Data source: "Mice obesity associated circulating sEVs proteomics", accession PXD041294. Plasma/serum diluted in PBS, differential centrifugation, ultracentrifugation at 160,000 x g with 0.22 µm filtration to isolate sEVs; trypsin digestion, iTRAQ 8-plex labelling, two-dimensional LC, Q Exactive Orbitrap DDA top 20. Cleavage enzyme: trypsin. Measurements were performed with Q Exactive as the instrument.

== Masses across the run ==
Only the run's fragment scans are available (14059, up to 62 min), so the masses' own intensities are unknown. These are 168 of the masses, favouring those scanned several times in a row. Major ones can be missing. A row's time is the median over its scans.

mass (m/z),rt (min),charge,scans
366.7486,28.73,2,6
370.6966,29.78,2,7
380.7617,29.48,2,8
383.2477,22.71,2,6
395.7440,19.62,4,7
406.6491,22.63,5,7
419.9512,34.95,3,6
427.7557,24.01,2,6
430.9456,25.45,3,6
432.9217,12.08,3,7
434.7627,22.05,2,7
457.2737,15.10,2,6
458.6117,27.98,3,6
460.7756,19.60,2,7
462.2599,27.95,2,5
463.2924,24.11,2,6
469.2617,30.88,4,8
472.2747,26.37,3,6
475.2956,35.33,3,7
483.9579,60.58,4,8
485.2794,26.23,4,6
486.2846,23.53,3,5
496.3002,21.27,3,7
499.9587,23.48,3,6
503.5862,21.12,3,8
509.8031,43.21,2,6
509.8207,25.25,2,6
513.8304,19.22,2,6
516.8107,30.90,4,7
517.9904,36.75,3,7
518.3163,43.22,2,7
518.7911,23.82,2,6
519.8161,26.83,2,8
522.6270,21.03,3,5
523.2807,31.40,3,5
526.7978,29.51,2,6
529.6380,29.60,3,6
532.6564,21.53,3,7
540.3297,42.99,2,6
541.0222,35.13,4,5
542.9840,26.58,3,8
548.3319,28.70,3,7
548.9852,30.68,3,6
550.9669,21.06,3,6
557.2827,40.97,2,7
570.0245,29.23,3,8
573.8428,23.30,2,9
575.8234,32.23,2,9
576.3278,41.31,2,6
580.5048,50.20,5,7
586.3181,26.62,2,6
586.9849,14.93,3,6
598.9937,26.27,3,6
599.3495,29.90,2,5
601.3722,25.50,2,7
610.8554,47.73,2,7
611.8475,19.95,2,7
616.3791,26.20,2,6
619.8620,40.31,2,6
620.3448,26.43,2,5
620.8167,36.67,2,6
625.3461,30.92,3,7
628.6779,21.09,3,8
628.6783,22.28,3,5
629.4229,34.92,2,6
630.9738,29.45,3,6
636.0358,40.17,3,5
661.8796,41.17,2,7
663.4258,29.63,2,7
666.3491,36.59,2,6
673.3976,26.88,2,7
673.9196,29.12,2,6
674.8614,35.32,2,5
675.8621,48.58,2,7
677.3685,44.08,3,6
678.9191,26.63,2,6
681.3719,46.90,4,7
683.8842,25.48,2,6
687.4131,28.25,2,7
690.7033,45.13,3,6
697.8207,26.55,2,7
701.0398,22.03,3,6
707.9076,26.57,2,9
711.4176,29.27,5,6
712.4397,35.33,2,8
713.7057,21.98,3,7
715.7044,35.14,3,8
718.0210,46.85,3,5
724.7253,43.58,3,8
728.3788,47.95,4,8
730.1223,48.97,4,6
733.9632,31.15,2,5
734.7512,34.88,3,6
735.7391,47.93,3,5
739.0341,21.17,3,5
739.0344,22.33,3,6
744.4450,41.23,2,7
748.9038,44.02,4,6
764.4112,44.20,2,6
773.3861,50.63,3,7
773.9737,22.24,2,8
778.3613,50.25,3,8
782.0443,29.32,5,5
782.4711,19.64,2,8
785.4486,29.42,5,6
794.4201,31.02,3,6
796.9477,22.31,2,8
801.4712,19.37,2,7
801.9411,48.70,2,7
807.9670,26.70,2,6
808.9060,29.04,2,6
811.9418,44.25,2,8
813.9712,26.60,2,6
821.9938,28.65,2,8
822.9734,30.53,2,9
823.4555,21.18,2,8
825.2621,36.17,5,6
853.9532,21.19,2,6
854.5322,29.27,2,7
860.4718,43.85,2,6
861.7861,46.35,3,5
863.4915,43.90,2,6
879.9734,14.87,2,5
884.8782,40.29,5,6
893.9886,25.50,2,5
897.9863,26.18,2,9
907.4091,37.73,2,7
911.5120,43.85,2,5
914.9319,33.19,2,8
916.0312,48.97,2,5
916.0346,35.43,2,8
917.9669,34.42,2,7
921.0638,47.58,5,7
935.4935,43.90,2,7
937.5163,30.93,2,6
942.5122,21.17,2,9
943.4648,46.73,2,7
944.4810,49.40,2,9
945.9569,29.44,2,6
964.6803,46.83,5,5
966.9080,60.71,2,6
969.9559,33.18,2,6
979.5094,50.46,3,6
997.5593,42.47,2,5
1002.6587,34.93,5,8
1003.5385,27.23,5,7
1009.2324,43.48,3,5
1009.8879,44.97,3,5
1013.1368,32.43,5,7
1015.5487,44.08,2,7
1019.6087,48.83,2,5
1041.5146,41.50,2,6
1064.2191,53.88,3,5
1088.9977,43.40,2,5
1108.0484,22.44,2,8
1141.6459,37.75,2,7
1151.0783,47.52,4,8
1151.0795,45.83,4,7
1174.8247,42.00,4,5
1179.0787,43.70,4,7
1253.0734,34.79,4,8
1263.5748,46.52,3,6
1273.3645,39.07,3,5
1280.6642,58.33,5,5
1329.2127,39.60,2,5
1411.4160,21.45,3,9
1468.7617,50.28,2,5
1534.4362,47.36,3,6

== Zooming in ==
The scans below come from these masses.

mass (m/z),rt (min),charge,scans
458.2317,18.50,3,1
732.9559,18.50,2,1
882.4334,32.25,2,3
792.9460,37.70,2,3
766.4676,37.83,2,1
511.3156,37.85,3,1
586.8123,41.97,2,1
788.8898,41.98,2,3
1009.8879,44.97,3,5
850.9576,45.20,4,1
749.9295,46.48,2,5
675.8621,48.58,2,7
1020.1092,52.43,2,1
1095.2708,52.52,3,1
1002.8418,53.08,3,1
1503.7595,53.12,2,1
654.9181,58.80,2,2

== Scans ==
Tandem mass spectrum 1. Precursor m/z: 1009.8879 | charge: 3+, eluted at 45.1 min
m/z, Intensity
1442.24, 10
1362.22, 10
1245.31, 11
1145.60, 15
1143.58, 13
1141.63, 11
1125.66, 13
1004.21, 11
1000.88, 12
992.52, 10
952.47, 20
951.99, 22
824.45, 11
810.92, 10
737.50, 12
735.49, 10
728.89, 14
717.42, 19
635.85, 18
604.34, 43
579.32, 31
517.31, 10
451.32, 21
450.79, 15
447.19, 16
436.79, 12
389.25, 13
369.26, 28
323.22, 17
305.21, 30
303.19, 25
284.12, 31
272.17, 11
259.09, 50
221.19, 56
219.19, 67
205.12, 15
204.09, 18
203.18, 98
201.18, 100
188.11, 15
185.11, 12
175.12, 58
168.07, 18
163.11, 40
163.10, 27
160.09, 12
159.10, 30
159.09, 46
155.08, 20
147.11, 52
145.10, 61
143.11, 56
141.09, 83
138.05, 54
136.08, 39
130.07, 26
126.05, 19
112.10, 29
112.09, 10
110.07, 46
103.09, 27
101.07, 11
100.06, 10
Assigned peaks: no ion series assigned
Candidate: no reliable match

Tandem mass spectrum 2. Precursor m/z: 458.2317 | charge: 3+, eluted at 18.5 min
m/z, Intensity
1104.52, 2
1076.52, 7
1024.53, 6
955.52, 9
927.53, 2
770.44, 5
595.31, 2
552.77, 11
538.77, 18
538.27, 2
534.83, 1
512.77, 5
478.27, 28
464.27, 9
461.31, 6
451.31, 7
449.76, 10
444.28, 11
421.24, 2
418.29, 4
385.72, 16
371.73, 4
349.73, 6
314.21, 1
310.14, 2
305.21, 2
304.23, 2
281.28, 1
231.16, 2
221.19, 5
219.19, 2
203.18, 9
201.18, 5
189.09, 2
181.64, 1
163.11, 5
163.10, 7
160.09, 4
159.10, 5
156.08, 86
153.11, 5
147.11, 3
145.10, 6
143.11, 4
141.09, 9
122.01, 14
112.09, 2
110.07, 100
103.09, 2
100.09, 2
Assigned peaks: 156.08 y1 +H, 461.31 b1 +[+304.2054]-R, 231.16 b1++, 770.44 b4 +PPD, 385.72 b4++, 421.24 b5++ +A, 449.76 b6++ +G, 955.52 b7 +G, 478.27 b7++, 1104.52 b8 +C[+45.9877], 552.77 b8++, 927.53 a7, 1076.52 a8, 310.14 int(PPD), 110.07 imm. H, 112.09 imm. R-NH3, 305.21 tag ion
Candidate: [+304.2054]-RPPDAGGC[+45.9877]LH [0.60]

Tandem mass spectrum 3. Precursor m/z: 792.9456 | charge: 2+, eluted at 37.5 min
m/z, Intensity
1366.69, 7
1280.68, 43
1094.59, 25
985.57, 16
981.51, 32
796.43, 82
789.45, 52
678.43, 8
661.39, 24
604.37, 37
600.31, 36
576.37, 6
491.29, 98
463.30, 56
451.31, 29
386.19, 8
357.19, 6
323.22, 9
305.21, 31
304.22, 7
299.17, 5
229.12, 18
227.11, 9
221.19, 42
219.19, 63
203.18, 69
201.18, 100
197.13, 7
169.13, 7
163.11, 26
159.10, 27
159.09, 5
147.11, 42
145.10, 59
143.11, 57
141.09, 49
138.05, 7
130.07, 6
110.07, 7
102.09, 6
Assigned peaks: 451.31 y1 +K[+304.2054], 600.31 y2 +C[+45.9877], 796.43 y4 +PV, 981.51 y6 +GQ, 1094.59 y7 +I, 491.29 b1 +[+304.2054]-W, 604.37 b2 +I, 661.39 b3 +G, 789.45 b4 +Q, 985.57 b6 +PV, 463.30 a1, 576.37 a2, 169.13 int(PV-CO), 197.13 int(PV), 159.09 imm. W, 305.21 tag ion
Candidate: [+304.2054]-WIGQPVC[+45.9877]K[+304.2054] [0.90]

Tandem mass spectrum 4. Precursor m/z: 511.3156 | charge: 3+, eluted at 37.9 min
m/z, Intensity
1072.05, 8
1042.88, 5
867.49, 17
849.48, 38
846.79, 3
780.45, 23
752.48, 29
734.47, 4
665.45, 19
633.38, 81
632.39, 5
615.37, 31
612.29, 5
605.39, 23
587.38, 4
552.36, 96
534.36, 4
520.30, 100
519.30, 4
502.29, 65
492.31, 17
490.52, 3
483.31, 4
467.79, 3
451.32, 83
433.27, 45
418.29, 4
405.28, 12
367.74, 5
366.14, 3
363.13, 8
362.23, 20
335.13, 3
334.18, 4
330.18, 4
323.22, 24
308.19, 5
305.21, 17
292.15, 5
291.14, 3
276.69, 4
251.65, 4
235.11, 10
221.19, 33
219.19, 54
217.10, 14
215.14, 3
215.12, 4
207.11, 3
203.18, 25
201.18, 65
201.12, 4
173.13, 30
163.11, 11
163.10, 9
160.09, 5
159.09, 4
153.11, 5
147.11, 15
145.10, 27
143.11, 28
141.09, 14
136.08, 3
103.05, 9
Assigned peaks: 451.32 y1 +K(itraq8), 552.36 y2 +T, 276.69 y2++, 665.45 y3 +L, 752.48 y4 +S, 362.23 b1 +(itraq8)-G, 433.27 b2 +A, 520.30 b3 +S, 633.38 b4 +L, 780.45 b5 +F, 534.36 y2-H2O, 734.47 y4-H2O, 367.74 y4-H2O++, 502.29 b3-H2O, 615.37 b4-H2O, 849.48 b6-H2O, 405.28 a2, 492.31 a3, 605.39 a4, 173.13 int(SL-CO), 201.12 int(SL), 207.11 int(FS-CO), 215.14 int(LT), 217.10 int(FS-H2O), 235.11 int(FS), 305.21 tag ion
Candidate: (itraq8)-GASLFSLTK(itraq8) [0.99]

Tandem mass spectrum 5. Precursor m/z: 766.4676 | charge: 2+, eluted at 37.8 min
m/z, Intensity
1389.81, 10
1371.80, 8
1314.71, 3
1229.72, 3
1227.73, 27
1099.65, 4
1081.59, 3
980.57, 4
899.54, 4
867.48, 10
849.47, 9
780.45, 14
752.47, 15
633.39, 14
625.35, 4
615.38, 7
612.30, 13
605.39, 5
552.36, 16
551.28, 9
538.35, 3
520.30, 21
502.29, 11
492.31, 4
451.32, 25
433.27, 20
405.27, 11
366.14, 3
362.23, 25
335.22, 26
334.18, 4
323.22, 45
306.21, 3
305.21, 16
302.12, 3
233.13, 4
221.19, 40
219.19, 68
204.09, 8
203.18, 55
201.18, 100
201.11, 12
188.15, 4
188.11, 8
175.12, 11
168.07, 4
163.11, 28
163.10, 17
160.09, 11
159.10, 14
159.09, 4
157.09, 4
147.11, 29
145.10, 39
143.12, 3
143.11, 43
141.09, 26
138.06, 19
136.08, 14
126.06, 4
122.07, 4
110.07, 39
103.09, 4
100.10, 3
The same neutral mass as scan 4, at another charge and at about the same time. The peaks in common include that scan's b1, b2, b3, b4, b5, y1, y2 and y4.
Assigned peaks: 451.32 y1 +K(itraq8), 552.36 y2 +T, 752.47 y4 +SL, 899.54 y5 +F, 1099.65 y7 +SL, 362.23 b1 +(itraq8)-G, 433.27 b2 +A, 520.30 b3 +S, 633.39 b4 +L, 780.45 b5 +F, 867.48 b6 +S, 980.57 b7 +L, 502.29 b3-H2O, 615.38 b4-H2O, 849.47 b6-H2O, 405.27 a2, 492.31 a3, 605.39 a4, 305.21 tag ion
Candidate: (itraq8)-GASLFSLTK(itraq8) [0.99]

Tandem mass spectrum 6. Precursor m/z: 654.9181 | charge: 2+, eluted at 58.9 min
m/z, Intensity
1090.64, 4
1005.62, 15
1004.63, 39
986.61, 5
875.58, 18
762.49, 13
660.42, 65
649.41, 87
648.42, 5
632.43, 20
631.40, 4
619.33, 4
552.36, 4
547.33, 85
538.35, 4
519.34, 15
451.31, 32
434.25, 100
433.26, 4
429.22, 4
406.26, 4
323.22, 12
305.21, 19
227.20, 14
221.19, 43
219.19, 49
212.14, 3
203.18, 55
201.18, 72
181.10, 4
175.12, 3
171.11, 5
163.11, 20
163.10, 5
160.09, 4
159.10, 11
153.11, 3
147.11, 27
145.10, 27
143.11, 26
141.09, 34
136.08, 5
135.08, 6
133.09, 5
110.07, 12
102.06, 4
Assigned peaks: no ion series assigned
Candidate: not identified

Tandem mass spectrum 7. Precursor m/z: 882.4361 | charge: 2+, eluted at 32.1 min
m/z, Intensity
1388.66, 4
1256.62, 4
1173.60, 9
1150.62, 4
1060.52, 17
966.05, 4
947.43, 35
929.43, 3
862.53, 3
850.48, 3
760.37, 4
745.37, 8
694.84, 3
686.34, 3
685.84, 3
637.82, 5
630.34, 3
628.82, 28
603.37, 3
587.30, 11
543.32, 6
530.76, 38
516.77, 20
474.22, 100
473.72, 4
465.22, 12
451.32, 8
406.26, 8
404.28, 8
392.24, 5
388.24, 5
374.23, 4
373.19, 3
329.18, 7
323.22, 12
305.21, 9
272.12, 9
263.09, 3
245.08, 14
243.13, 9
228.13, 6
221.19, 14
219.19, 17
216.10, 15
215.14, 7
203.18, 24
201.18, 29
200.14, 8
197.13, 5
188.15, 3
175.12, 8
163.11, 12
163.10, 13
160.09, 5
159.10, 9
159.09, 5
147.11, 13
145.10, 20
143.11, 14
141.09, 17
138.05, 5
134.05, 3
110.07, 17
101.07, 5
Assigned peaks: 134.05 y1 +D, 263.09 y2 +E, 406.26 b1 +(itraq8)-T, 543.32 b2 +H, 745.37 b4 +SD, 947.43 b6 +SD, 474.22 b6++, 1060.52 b7 +I, 530.76 b7++, 1173.60 b8 +L, 587.30 b8++, 637.82 b9++ +T, 694.84 b10++ +N, 245.08 y2-H2O, 686.34 y6-H2O, 929.43 b6-H2O, 465.22 b6-H2O++, 628.82 b9-H2O++, 685.84 b10-H2O++, 197.13 int(LT-H2O), 200.14 int(NI-CO), 215.14 int(LT), 216.10 int(TN), 228.13 int(NI), 243.13 int(IE), 329.18 int(LTN), 110.07 imm. H, 305.21 tag ion
Candidate: (itraq8)-THSDSDILTNIED [0.99]

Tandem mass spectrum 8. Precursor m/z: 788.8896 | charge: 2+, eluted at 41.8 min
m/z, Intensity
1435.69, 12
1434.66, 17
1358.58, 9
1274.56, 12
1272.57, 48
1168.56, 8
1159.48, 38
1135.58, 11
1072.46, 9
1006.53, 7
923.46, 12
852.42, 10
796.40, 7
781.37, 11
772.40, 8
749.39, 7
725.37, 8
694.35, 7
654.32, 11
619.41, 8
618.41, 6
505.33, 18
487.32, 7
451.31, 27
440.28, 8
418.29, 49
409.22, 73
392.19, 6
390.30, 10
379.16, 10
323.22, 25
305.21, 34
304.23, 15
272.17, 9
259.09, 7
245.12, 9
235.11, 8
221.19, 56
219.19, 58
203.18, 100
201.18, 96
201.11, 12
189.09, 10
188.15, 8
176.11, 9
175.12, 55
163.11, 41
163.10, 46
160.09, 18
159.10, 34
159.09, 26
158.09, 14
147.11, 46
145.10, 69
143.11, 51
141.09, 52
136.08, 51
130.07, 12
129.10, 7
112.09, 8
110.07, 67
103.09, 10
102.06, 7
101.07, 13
Assigned peaks: 175.12 y1 +R, 409.22 y3 +FS, 694.35 y6 +GID, 781.37 y7 +S, 852.42 y8 +A, 923.46 y9 +A, 1072.46 y10 +C[+45.9877], 1159.48 y11 +S, 418.29 b1 +[+304.2054]-L, 505.33 b2 +S, 654.32 b3 +C[+45.9877], 725.37 b4 +A, 796.40 b5 +A, 1168.56 b9, 158.09 y1-NH3, 245.12 y2-NH3, 392.19 y3-NH3, 487.32 b2-H2O, 390.30 a1, 112.09 imm. R-NH3
Candidate: [+304.2054]-LSC[+45.9877]AASGIDFSR [0.90]

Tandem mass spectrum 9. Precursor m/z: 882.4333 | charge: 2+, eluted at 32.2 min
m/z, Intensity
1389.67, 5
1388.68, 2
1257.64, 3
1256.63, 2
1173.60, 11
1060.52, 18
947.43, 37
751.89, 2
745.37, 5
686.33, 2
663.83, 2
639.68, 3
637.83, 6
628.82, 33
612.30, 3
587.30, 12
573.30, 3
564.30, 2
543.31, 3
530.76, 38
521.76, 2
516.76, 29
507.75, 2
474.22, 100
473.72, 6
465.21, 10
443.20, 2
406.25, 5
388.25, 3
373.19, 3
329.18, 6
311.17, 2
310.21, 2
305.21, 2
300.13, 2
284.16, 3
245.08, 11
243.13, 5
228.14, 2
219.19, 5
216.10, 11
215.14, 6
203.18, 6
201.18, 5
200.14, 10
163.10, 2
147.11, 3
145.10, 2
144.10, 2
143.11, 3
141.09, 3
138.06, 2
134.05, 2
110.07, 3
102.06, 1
The same precursor as scan 7 and at about the same time. Recurring here: that scan's b6, b6++, b7, b7++, b8, b8++, b9++ and y1.
Assigned peaks: 134.05 y1 +D, 406.25 b1 +(itraq8)-T, 543.31 b2 +H, 745.37 b4 +SD, 947.43 b6 +SD, 474.22 b6++, 1060.52 b7 +I, 530.76 b7++, 1173.60 b8 +L, 587.30 b8++, 637.83 b9++ +T, 1388.68 b10 +N, 245.08 y2-H2O, 686.33 y6-H2O, 465.21 b6-H2O++, 521.76 b7-H2O++, 1256.63 b9-H2O, 628.82 b9-H2O++, 215.14 int(LT), 216.10 int(TN), 243.13 int(IE), 311.17 int(LTN-H2O), 329.18 int(LTN), 102.06 imm. E, 110.07 imm. H, 1257.64 b9-H2O isotope
Candidate: (itraq8)-THSDSDILTNIED [0.99]

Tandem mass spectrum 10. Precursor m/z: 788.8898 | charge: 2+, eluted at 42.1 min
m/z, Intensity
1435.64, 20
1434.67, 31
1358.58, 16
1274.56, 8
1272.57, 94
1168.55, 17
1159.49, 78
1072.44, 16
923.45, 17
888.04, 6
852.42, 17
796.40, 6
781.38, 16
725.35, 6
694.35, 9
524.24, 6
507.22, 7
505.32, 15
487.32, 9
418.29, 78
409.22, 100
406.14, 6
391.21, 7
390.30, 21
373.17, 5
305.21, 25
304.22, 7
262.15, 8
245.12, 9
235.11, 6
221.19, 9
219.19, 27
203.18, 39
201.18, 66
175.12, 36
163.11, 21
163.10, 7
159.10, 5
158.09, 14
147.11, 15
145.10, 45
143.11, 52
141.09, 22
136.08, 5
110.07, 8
Same precursor as scan 8 and at about the same time. Recurring here: scan 8's y1, y3, y6, y7, y8, y9, y10 and y11.
Assigned peaks: 175.12 y1 +R, 262.15 y2 +S, 409.22 y3 +F, 524.24 y4 +D, 694.35 y6 +GI, 781.38 y7 +S, 852.42 y8 +A, 923.45 y9 +A, 1072.44 y10 +C[+45.9877], 1159.49 y11 +S, 418.29 b1 +[+304.2054]-L, 505.32 b2 +S, 725.35 b4 +C[+45.9877]A, 796.40 b5 +A, 1168.55 b9, 158.09 y1-NH3, 245.12 y2-NH3, 391.21 y3-H2O, 507.22 y4-NH3, 487.32 b2-H2O, 390.30 a1, 235.11 int(FS), 373.17 int(SGID), 305.21 tag ion
Candidate: [+304.2054]-LSC[+45.9877]AASGIDFSR [0.90]

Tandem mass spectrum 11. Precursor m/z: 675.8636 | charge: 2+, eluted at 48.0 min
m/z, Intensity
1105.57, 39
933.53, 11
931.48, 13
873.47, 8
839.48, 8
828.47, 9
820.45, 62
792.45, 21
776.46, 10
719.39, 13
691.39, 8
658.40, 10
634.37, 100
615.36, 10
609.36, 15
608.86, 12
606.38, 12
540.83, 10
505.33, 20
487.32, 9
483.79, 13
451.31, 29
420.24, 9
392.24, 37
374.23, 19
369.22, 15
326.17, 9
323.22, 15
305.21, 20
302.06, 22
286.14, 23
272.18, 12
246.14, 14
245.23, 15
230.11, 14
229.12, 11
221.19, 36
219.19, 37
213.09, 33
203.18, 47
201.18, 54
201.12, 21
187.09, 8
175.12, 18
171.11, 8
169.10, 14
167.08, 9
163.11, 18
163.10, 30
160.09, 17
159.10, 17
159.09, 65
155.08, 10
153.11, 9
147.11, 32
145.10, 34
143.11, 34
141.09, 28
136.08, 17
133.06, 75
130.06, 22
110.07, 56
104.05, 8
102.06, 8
Assigned peaks: 133.06 y1 +N, 246.14 y2 +I, 392.24 b1 +(itraq8)-S, 505.33 b2 +L, 634.37 b3 +E, 820.45 b4 +W, 933.53 b5 +I, 1105.57 b7 +GD, 229.12 y2-NH3, 487.32 b2-H2O, 606.38 a3, 792.45 a4, 286.14 int(IGD), 102.06 imm. E, 159.09 imm. W, 305.21 tag ion
Candidate: (itraq8)-SLEWIGDIN [0.99]

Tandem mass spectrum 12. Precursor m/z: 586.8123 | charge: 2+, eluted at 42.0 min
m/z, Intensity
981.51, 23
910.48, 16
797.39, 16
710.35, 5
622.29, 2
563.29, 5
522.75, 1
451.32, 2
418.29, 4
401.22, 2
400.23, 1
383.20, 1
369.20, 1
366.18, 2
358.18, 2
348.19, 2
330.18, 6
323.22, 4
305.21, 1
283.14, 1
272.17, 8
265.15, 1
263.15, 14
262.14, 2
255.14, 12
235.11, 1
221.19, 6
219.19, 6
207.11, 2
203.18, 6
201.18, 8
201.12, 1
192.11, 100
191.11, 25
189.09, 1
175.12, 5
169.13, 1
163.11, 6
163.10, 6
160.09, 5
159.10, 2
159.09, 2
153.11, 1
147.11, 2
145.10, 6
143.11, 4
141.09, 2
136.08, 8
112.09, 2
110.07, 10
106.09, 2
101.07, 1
Assigned peaks: 175.12 y1 +R, 797.39 b4, 910.48 b5 +I, 112.09 imm. R-NH3
Candidate: (itraq8)-TFEDISR isolated at M+1 [0.30]

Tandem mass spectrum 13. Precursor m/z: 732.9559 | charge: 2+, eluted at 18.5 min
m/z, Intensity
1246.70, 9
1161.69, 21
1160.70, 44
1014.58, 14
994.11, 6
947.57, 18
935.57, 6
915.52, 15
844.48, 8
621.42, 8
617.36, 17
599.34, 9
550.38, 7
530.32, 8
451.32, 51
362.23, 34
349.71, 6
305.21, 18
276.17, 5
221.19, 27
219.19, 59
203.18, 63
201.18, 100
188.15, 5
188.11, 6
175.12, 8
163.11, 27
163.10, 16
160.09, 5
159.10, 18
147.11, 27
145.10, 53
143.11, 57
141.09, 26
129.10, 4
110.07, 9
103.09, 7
Assigned peaks: 451.32 y1 +K(itraq8), 550.38 y2 +V, 621.42 y3 +A, 935.57 y6 +SVQ, 362.23 b1 +(itraq8)-G, 530.32 b3 +PA, 617.36 b4 +S, 844.48 b6 +VQ, 915.52 b7 +A, 1014.58 b8 +V, 599.34 b4-H2O, 305.21 tag ion
Candidate: (itraq8)-GPASVQAVK(itraq8) [0.99]

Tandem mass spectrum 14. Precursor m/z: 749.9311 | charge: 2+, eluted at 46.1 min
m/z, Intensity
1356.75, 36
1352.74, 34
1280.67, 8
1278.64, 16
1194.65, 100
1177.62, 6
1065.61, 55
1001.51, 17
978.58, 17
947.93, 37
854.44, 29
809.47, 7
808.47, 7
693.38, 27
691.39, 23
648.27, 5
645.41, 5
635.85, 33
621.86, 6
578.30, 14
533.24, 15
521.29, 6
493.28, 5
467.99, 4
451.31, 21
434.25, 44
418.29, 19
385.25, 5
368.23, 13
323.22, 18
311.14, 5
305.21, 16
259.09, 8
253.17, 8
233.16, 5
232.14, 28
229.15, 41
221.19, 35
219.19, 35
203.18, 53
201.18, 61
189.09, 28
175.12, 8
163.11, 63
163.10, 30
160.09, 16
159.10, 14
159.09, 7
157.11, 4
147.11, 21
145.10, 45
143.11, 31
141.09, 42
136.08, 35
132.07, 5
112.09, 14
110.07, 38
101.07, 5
Assigned peaks: no ion series assigned
Candidate: unidentified

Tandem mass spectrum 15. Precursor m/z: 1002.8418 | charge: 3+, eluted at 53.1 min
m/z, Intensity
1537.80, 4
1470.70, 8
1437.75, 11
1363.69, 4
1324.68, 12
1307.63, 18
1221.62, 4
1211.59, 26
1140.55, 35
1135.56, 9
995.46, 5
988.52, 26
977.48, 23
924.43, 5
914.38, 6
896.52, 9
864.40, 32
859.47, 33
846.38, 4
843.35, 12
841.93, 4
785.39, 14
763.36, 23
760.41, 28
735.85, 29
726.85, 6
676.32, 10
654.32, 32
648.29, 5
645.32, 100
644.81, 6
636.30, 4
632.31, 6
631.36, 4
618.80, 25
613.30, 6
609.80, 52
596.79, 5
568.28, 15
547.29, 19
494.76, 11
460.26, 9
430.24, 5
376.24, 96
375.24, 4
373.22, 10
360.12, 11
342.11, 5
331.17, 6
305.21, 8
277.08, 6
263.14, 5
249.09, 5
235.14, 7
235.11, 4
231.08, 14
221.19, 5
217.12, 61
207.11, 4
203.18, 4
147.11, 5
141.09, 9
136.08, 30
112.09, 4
Assigned peaks: 217.12 y2 +PT, 373.22 y3 +R, 460.26 y4 +S, 547.29 y5 +S, 676.32 y6 +E, 763.36 y7 +S, 864.40 y8 +T, 977.48 y9 +L, 1140.55 y10 +Y, 1211.59 y11 +A, 1324.68 y12 +L, 1437.75 y13 +L, 376.24 b1 +(itraq8)-A, 631.36 b4 +PSA, 760.41 b5 +E, 859.47 b6 +V, 988.52 b7 +E, 1135.56 b8 +M(ox), 1307.63 b10 +TA, 1470.70 b11 +Y, 846.38 y8-H2O, 654.32 y12-NH3++, 841.93 y15-NH3++, 207.11 int(AY-CO), 231.08 int(M(ox)T-H2O), 235.11 int(AY), 235.14 int(YV-CO), 249.09 int(M(ox)T), 263.14 int(YV), 277.08 int(EM(ox)), 331.17 int(SSR), 112.09 imm. R-NH3, 136.08 imm. Y
Candidate: (itraq8)-APSAEVEM(ox)TAYVLLAYLTSESSRPT [0.99]

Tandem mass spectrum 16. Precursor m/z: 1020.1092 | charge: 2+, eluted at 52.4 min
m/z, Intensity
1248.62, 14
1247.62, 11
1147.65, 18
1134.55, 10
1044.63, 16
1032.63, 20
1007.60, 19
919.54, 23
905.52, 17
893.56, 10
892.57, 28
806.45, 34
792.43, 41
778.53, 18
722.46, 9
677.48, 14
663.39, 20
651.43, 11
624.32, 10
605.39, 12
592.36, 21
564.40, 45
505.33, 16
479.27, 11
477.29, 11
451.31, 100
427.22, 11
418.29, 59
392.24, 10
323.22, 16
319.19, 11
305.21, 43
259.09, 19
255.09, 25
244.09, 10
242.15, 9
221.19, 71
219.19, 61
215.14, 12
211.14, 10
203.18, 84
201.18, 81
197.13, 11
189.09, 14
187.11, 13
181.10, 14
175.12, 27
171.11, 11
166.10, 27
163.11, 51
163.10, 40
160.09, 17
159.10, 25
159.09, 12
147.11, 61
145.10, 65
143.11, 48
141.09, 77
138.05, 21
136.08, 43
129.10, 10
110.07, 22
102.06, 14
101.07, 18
Assigned peaks: 451.31 y1 +K(itraq8), 564.40 y2 +L, 651.43 y3 +S, 722.46 y4 +A, 892.57 y6 +GI, 1007.60 y7 +N(deam), 418.29 b1 +(itraq8)-I, 505.33 b2 +S, 806.45 b5 +VSD, 919.54 b6 +L, 1032.63 b7 +I, 1147.65 b8 +N(deam), 242.15 int(GIA)
Candidate: (itraq8)-ISVSDLIN(deam)GIASLK(itraq8) [0.99]

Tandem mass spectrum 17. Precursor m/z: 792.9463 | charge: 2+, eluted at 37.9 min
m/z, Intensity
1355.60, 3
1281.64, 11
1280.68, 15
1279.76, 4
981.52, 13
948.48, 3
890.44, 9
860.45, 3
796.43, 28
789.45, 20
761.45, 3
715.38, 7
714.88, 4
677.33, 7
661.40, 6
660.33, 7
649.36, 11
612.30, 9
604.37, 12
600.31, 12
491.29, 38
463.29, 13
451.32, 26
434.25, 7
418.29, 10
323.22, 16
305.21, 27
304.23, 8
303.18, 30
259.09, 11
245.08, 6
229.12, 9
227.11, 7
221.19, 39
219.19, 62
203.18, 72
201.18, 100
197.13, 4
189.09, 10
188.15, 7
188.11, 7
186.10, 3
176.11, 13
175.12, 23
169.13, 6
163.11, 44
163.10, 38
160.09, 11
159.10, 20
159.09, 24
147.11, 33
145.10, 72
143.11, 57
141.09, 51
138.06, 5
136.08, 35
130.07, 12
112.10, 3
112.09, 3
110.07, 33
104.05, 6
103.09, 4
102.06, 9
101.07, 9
The same precursor as scan 3 and at about the same time. Recurring here: that scan's b1, b2, b3, b4, y1, y2, y4 and y6.
Assigned peaks: 451.32 y1 +K[+304.2054], 600.31 y2 +C[+45.9877], 796.43 y4 +PV, 981.52 y6 +GQ, 491.29 b1 +[+304.2054]-W, 604.37 b2 +I, 661.40 b3 +G, 789.45 b4 +Q, 463.29 a1, 101.07 imm. Q, 159.09 imm. W, 305.21 tag ion
Candidate: [+304.2054]-WIGQPVC[+45.9877]K[+304.2054] [0.90]

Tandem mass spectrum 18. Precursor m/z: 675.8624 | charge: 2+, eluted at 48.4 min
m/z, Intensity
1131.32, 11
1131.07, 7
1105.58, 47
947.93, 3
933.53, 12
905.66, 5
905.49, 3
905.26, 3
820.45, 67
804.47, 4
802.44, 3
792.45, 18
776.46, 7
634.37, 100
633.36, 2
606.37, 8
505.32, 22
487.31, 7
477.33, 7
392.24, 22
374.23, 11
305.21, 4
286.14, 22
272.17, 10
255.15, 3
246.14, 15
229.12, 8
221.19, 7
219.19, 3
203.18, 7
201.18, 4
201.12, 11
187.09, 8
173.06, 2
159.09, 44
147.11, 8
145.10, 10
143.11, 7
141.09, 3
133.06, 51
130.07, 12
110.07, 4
The same precursor as scan 11 and at about the same time. The peaks in common include that scan's b1, b2, b3, b4, b5, b7, y1 and y2.
Assigned peaks: 133.06 y1 +N, 246.14 y2 +I, 392.24 b1 +(itraq8)-S, 505.32 b2 +L, 634.37 b3 +E, 820.45 b4 +W, 933.53 b5 +I, 1105.58 b7 +GD, 229.12 y2-NH3, 487.31 b2-H2O, 802.44 b4-H2O, 477.33 a2, 606.37 a3, 792.45 a4, 173.06 int(GD), 286.14 int(IGD), 159.09 imm. W, 305.21 tag ion
Candidate: (itraq8)-SLEWIGDIN [0.99]

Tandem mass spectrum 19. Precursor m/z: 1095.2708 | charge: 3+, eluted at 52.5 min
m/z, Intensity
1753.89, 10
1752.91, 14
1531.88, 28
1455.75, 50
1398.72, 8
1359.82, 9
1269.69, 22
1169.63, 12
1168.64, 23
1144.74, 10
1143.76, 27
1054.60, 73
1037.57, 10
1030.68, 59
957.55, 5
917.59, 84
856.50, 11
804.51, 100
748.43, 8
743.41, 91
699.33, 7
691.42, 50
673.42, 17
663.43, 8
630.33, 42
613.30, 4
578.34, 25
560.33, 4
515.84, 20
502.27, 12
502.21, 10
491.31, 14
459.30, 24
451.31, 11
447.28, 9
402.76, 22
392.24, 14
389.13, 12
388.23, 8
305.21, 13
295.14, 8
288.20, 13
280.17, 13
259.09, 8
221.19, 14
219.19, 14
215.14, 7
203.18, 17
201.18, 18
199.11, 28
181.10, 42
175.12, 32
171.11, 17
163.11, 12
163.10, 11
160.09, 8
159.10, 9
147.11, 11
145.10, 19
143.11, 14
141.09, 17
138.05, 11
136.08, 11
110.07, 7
Assigned peaks: 175.12 y1 +R, 388.23 y3 +NV, 502.27 y4 +N, 630.33 y5 +Q, 743.41 y6 +I, 856.50 y7 +I, 1054.60 y9 +PT, 1168.64 y10 +N, 1269.69 y11 +T, 1398.72 y12 +E, 1455.75 y13 +G, 1752.91 y16 +PTV, 392.24 b1 +(itraq8)-S, 491.31 b2 +V, 578.34 b3 +S, 691.42 b4 +L, 804.51 b5 +I, 917.59 b6 +I, 1030.68 b7 +L, 1143.76 b8 +L, 1359.82 b10 +TD, 1531.88 b12 +GD, 613.30 y5-NH3, 1037.57 y9-NH3, 560.33 b3-H2O, 673.42 b4-H2O, 663.43 a4, 171.11 int(PT-CO), 181.10 int(PT-H2O), 199.11 int(PT), 215.14 int(LT), 389.13 int(TDGD), 305.21 tag ion
Candidate: (itraq8)-SVSLIILLTDGDPTVGETNPTIIQNNVR [0.99]

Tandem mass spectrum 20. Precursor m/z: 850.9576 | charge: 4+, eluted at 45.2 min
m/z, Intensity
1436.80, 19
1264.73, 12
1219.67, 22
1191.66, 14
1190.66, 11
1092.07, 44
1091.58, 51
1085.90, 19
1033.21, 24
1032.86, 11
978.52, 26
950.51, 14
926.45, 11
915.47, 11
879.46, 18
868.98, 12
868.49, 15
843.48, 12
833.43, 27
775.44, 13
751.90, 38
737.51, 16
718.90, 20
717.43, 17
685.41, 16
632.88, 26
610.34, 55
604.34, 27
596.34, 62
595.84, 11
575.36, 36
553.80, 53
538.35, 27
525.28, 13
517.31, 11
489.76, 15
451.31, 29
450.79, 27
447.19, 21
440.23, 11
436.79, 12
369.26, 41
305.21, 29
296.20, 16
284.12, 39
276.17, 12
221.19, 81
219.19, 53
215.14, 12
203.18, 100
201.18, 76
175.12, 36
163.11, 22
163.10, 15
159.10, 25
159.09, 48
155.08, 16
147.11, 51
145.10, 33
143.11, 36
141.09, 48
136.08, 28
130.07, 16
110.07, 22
Assigned peaks: 175.12 y1 +R, 276.17 y2 +T, 517.31 y4 +QL, 604.34 y5 +S, 717.43 y6 +I, 575.36 y7++ +K[+304.2054], 1264.73 y8 +D, 632.88 y8++, 1436.80 y10 +GN[+0.9840], 718.90 y10++, 775.44 y11++ +L, 868.49 y12++ +W, 1091.58 y16++, 737.51 b1 +[+304.2054]-K[+304.2054], 369.26 b1++, 450.79 b2++ +Y, 525.28 b3++ +C[+45.9877], 553.80 b4++ +G, 1219.67 b5 +L, 610.34 b5++, 751.90 b8++ +PGE, 833.43 b9++ +Y, 926.45 b10++ +W, 284.12 int(PGE), 447.19 int(PGEY), 136.08 imm. Y, 159.09 imm. W
Candidate: [+304.2054]-K[+304.2054]YC[+45.9877]GLPGEYWLGN[+0.9840]DK[+304.2054]ISQLTR [0.90]

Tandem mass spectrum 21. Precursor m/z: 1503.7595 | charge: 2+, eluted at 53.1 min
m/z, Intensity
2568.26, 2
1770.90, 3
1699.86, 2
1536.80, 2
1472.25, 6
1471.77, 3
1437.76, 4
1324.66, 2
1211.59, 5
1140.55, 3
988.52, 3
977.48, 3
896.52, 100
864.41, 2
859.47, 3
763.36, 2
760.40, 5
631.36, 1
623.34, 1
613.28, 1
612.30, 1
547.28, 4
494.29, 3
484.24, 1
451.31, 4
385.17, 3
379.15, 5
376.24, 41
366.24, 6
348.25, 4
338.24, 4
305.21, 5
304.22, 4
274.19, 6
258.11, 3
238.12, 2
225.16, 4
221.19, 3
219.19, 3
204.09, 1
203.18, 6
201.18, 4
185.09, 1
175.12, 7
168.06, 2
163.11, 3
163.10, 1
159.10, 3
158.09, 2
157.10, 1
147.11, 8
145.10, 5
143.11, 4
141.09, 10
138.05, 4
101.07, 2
The same neutral mass as scan 15, at another charge and at about the same time. Shared peaks include that scan's y5, y7, y8, y9, y10, y11, y12 and y13.
Assigned peaks: 547.28 y5, 763.36 y7 +SE, 864.41 y8 +T, 977.48 y9 +L, 1140.55 y10 +Y, 1211.59 y11 +A, 1324.66 y12 +L, 1437.76 y13 +L, 1536.80 y14 +V, 1699.86 y15 +Y, 1770.90 y16 +A, 376.24 b1 +(itraq8)-A, 631.36 b4 +PSA, 760.40 b5 +E, 859.47 b6 +V, 988.52 b7 +E, 348.25 a1, 385.17 int(PSAE), 484.24 int(PSAEV), 613.28 int(PSAEVE)
Candidate: (itraq8)-APSAEVEM(ox)TAYVLLAYLTSESSRPT [0.99]

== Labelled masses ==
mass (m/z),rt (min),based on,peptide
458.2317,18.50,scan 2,[+304.2054]-RPPDAGGC[+45.9877]LH (uncertain)
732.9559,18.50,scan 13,(itraq8)-GPASVQAVK(itraq8)
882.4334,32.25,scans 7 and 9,(itraq8)-THSDSDILTNIED
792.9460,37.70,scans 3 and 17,[+304.2054]-WIGQPVC[+45.9877]K[+304.2054]
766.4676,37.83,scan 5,(itraq8)-GASLFSLTK(itraq8)
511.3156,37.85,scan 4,(itraq8)-GASLFSLTK(itraq8)
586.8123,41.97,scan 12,(itraq8)-TFEDISR isolated at M+1 (only a guess)
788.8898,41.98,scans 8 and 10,[+304.2054]-LSC[+45.9877]AASGIDFSR
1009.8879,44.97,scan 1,no label
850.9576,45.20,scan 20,[+304.2054]-K[+304.2054]YC[+45.9877]GLPGEYWLGN[+0.9840]DK[+304.2054]ISQLTR
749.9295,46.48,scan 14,no label
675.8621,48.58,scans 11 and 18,(itraq8)-SLEWIGDIN
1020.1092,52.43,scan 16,(itraq8)-ISVSDLIN(deam)GIASLK(itraq8)
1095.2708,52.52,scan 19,(itraq8)-SVSLIILLTDGDPTVGETNPTIIQNNVR
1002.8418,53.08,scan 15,(itraq8)-APSAEVEM(ox)TAYVLLAYLTSESSRPT
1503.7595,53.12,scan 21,(itraq8)-APSAEVEM(ox)TAYVLLAYLTSESSRPT
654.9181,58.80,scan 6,no label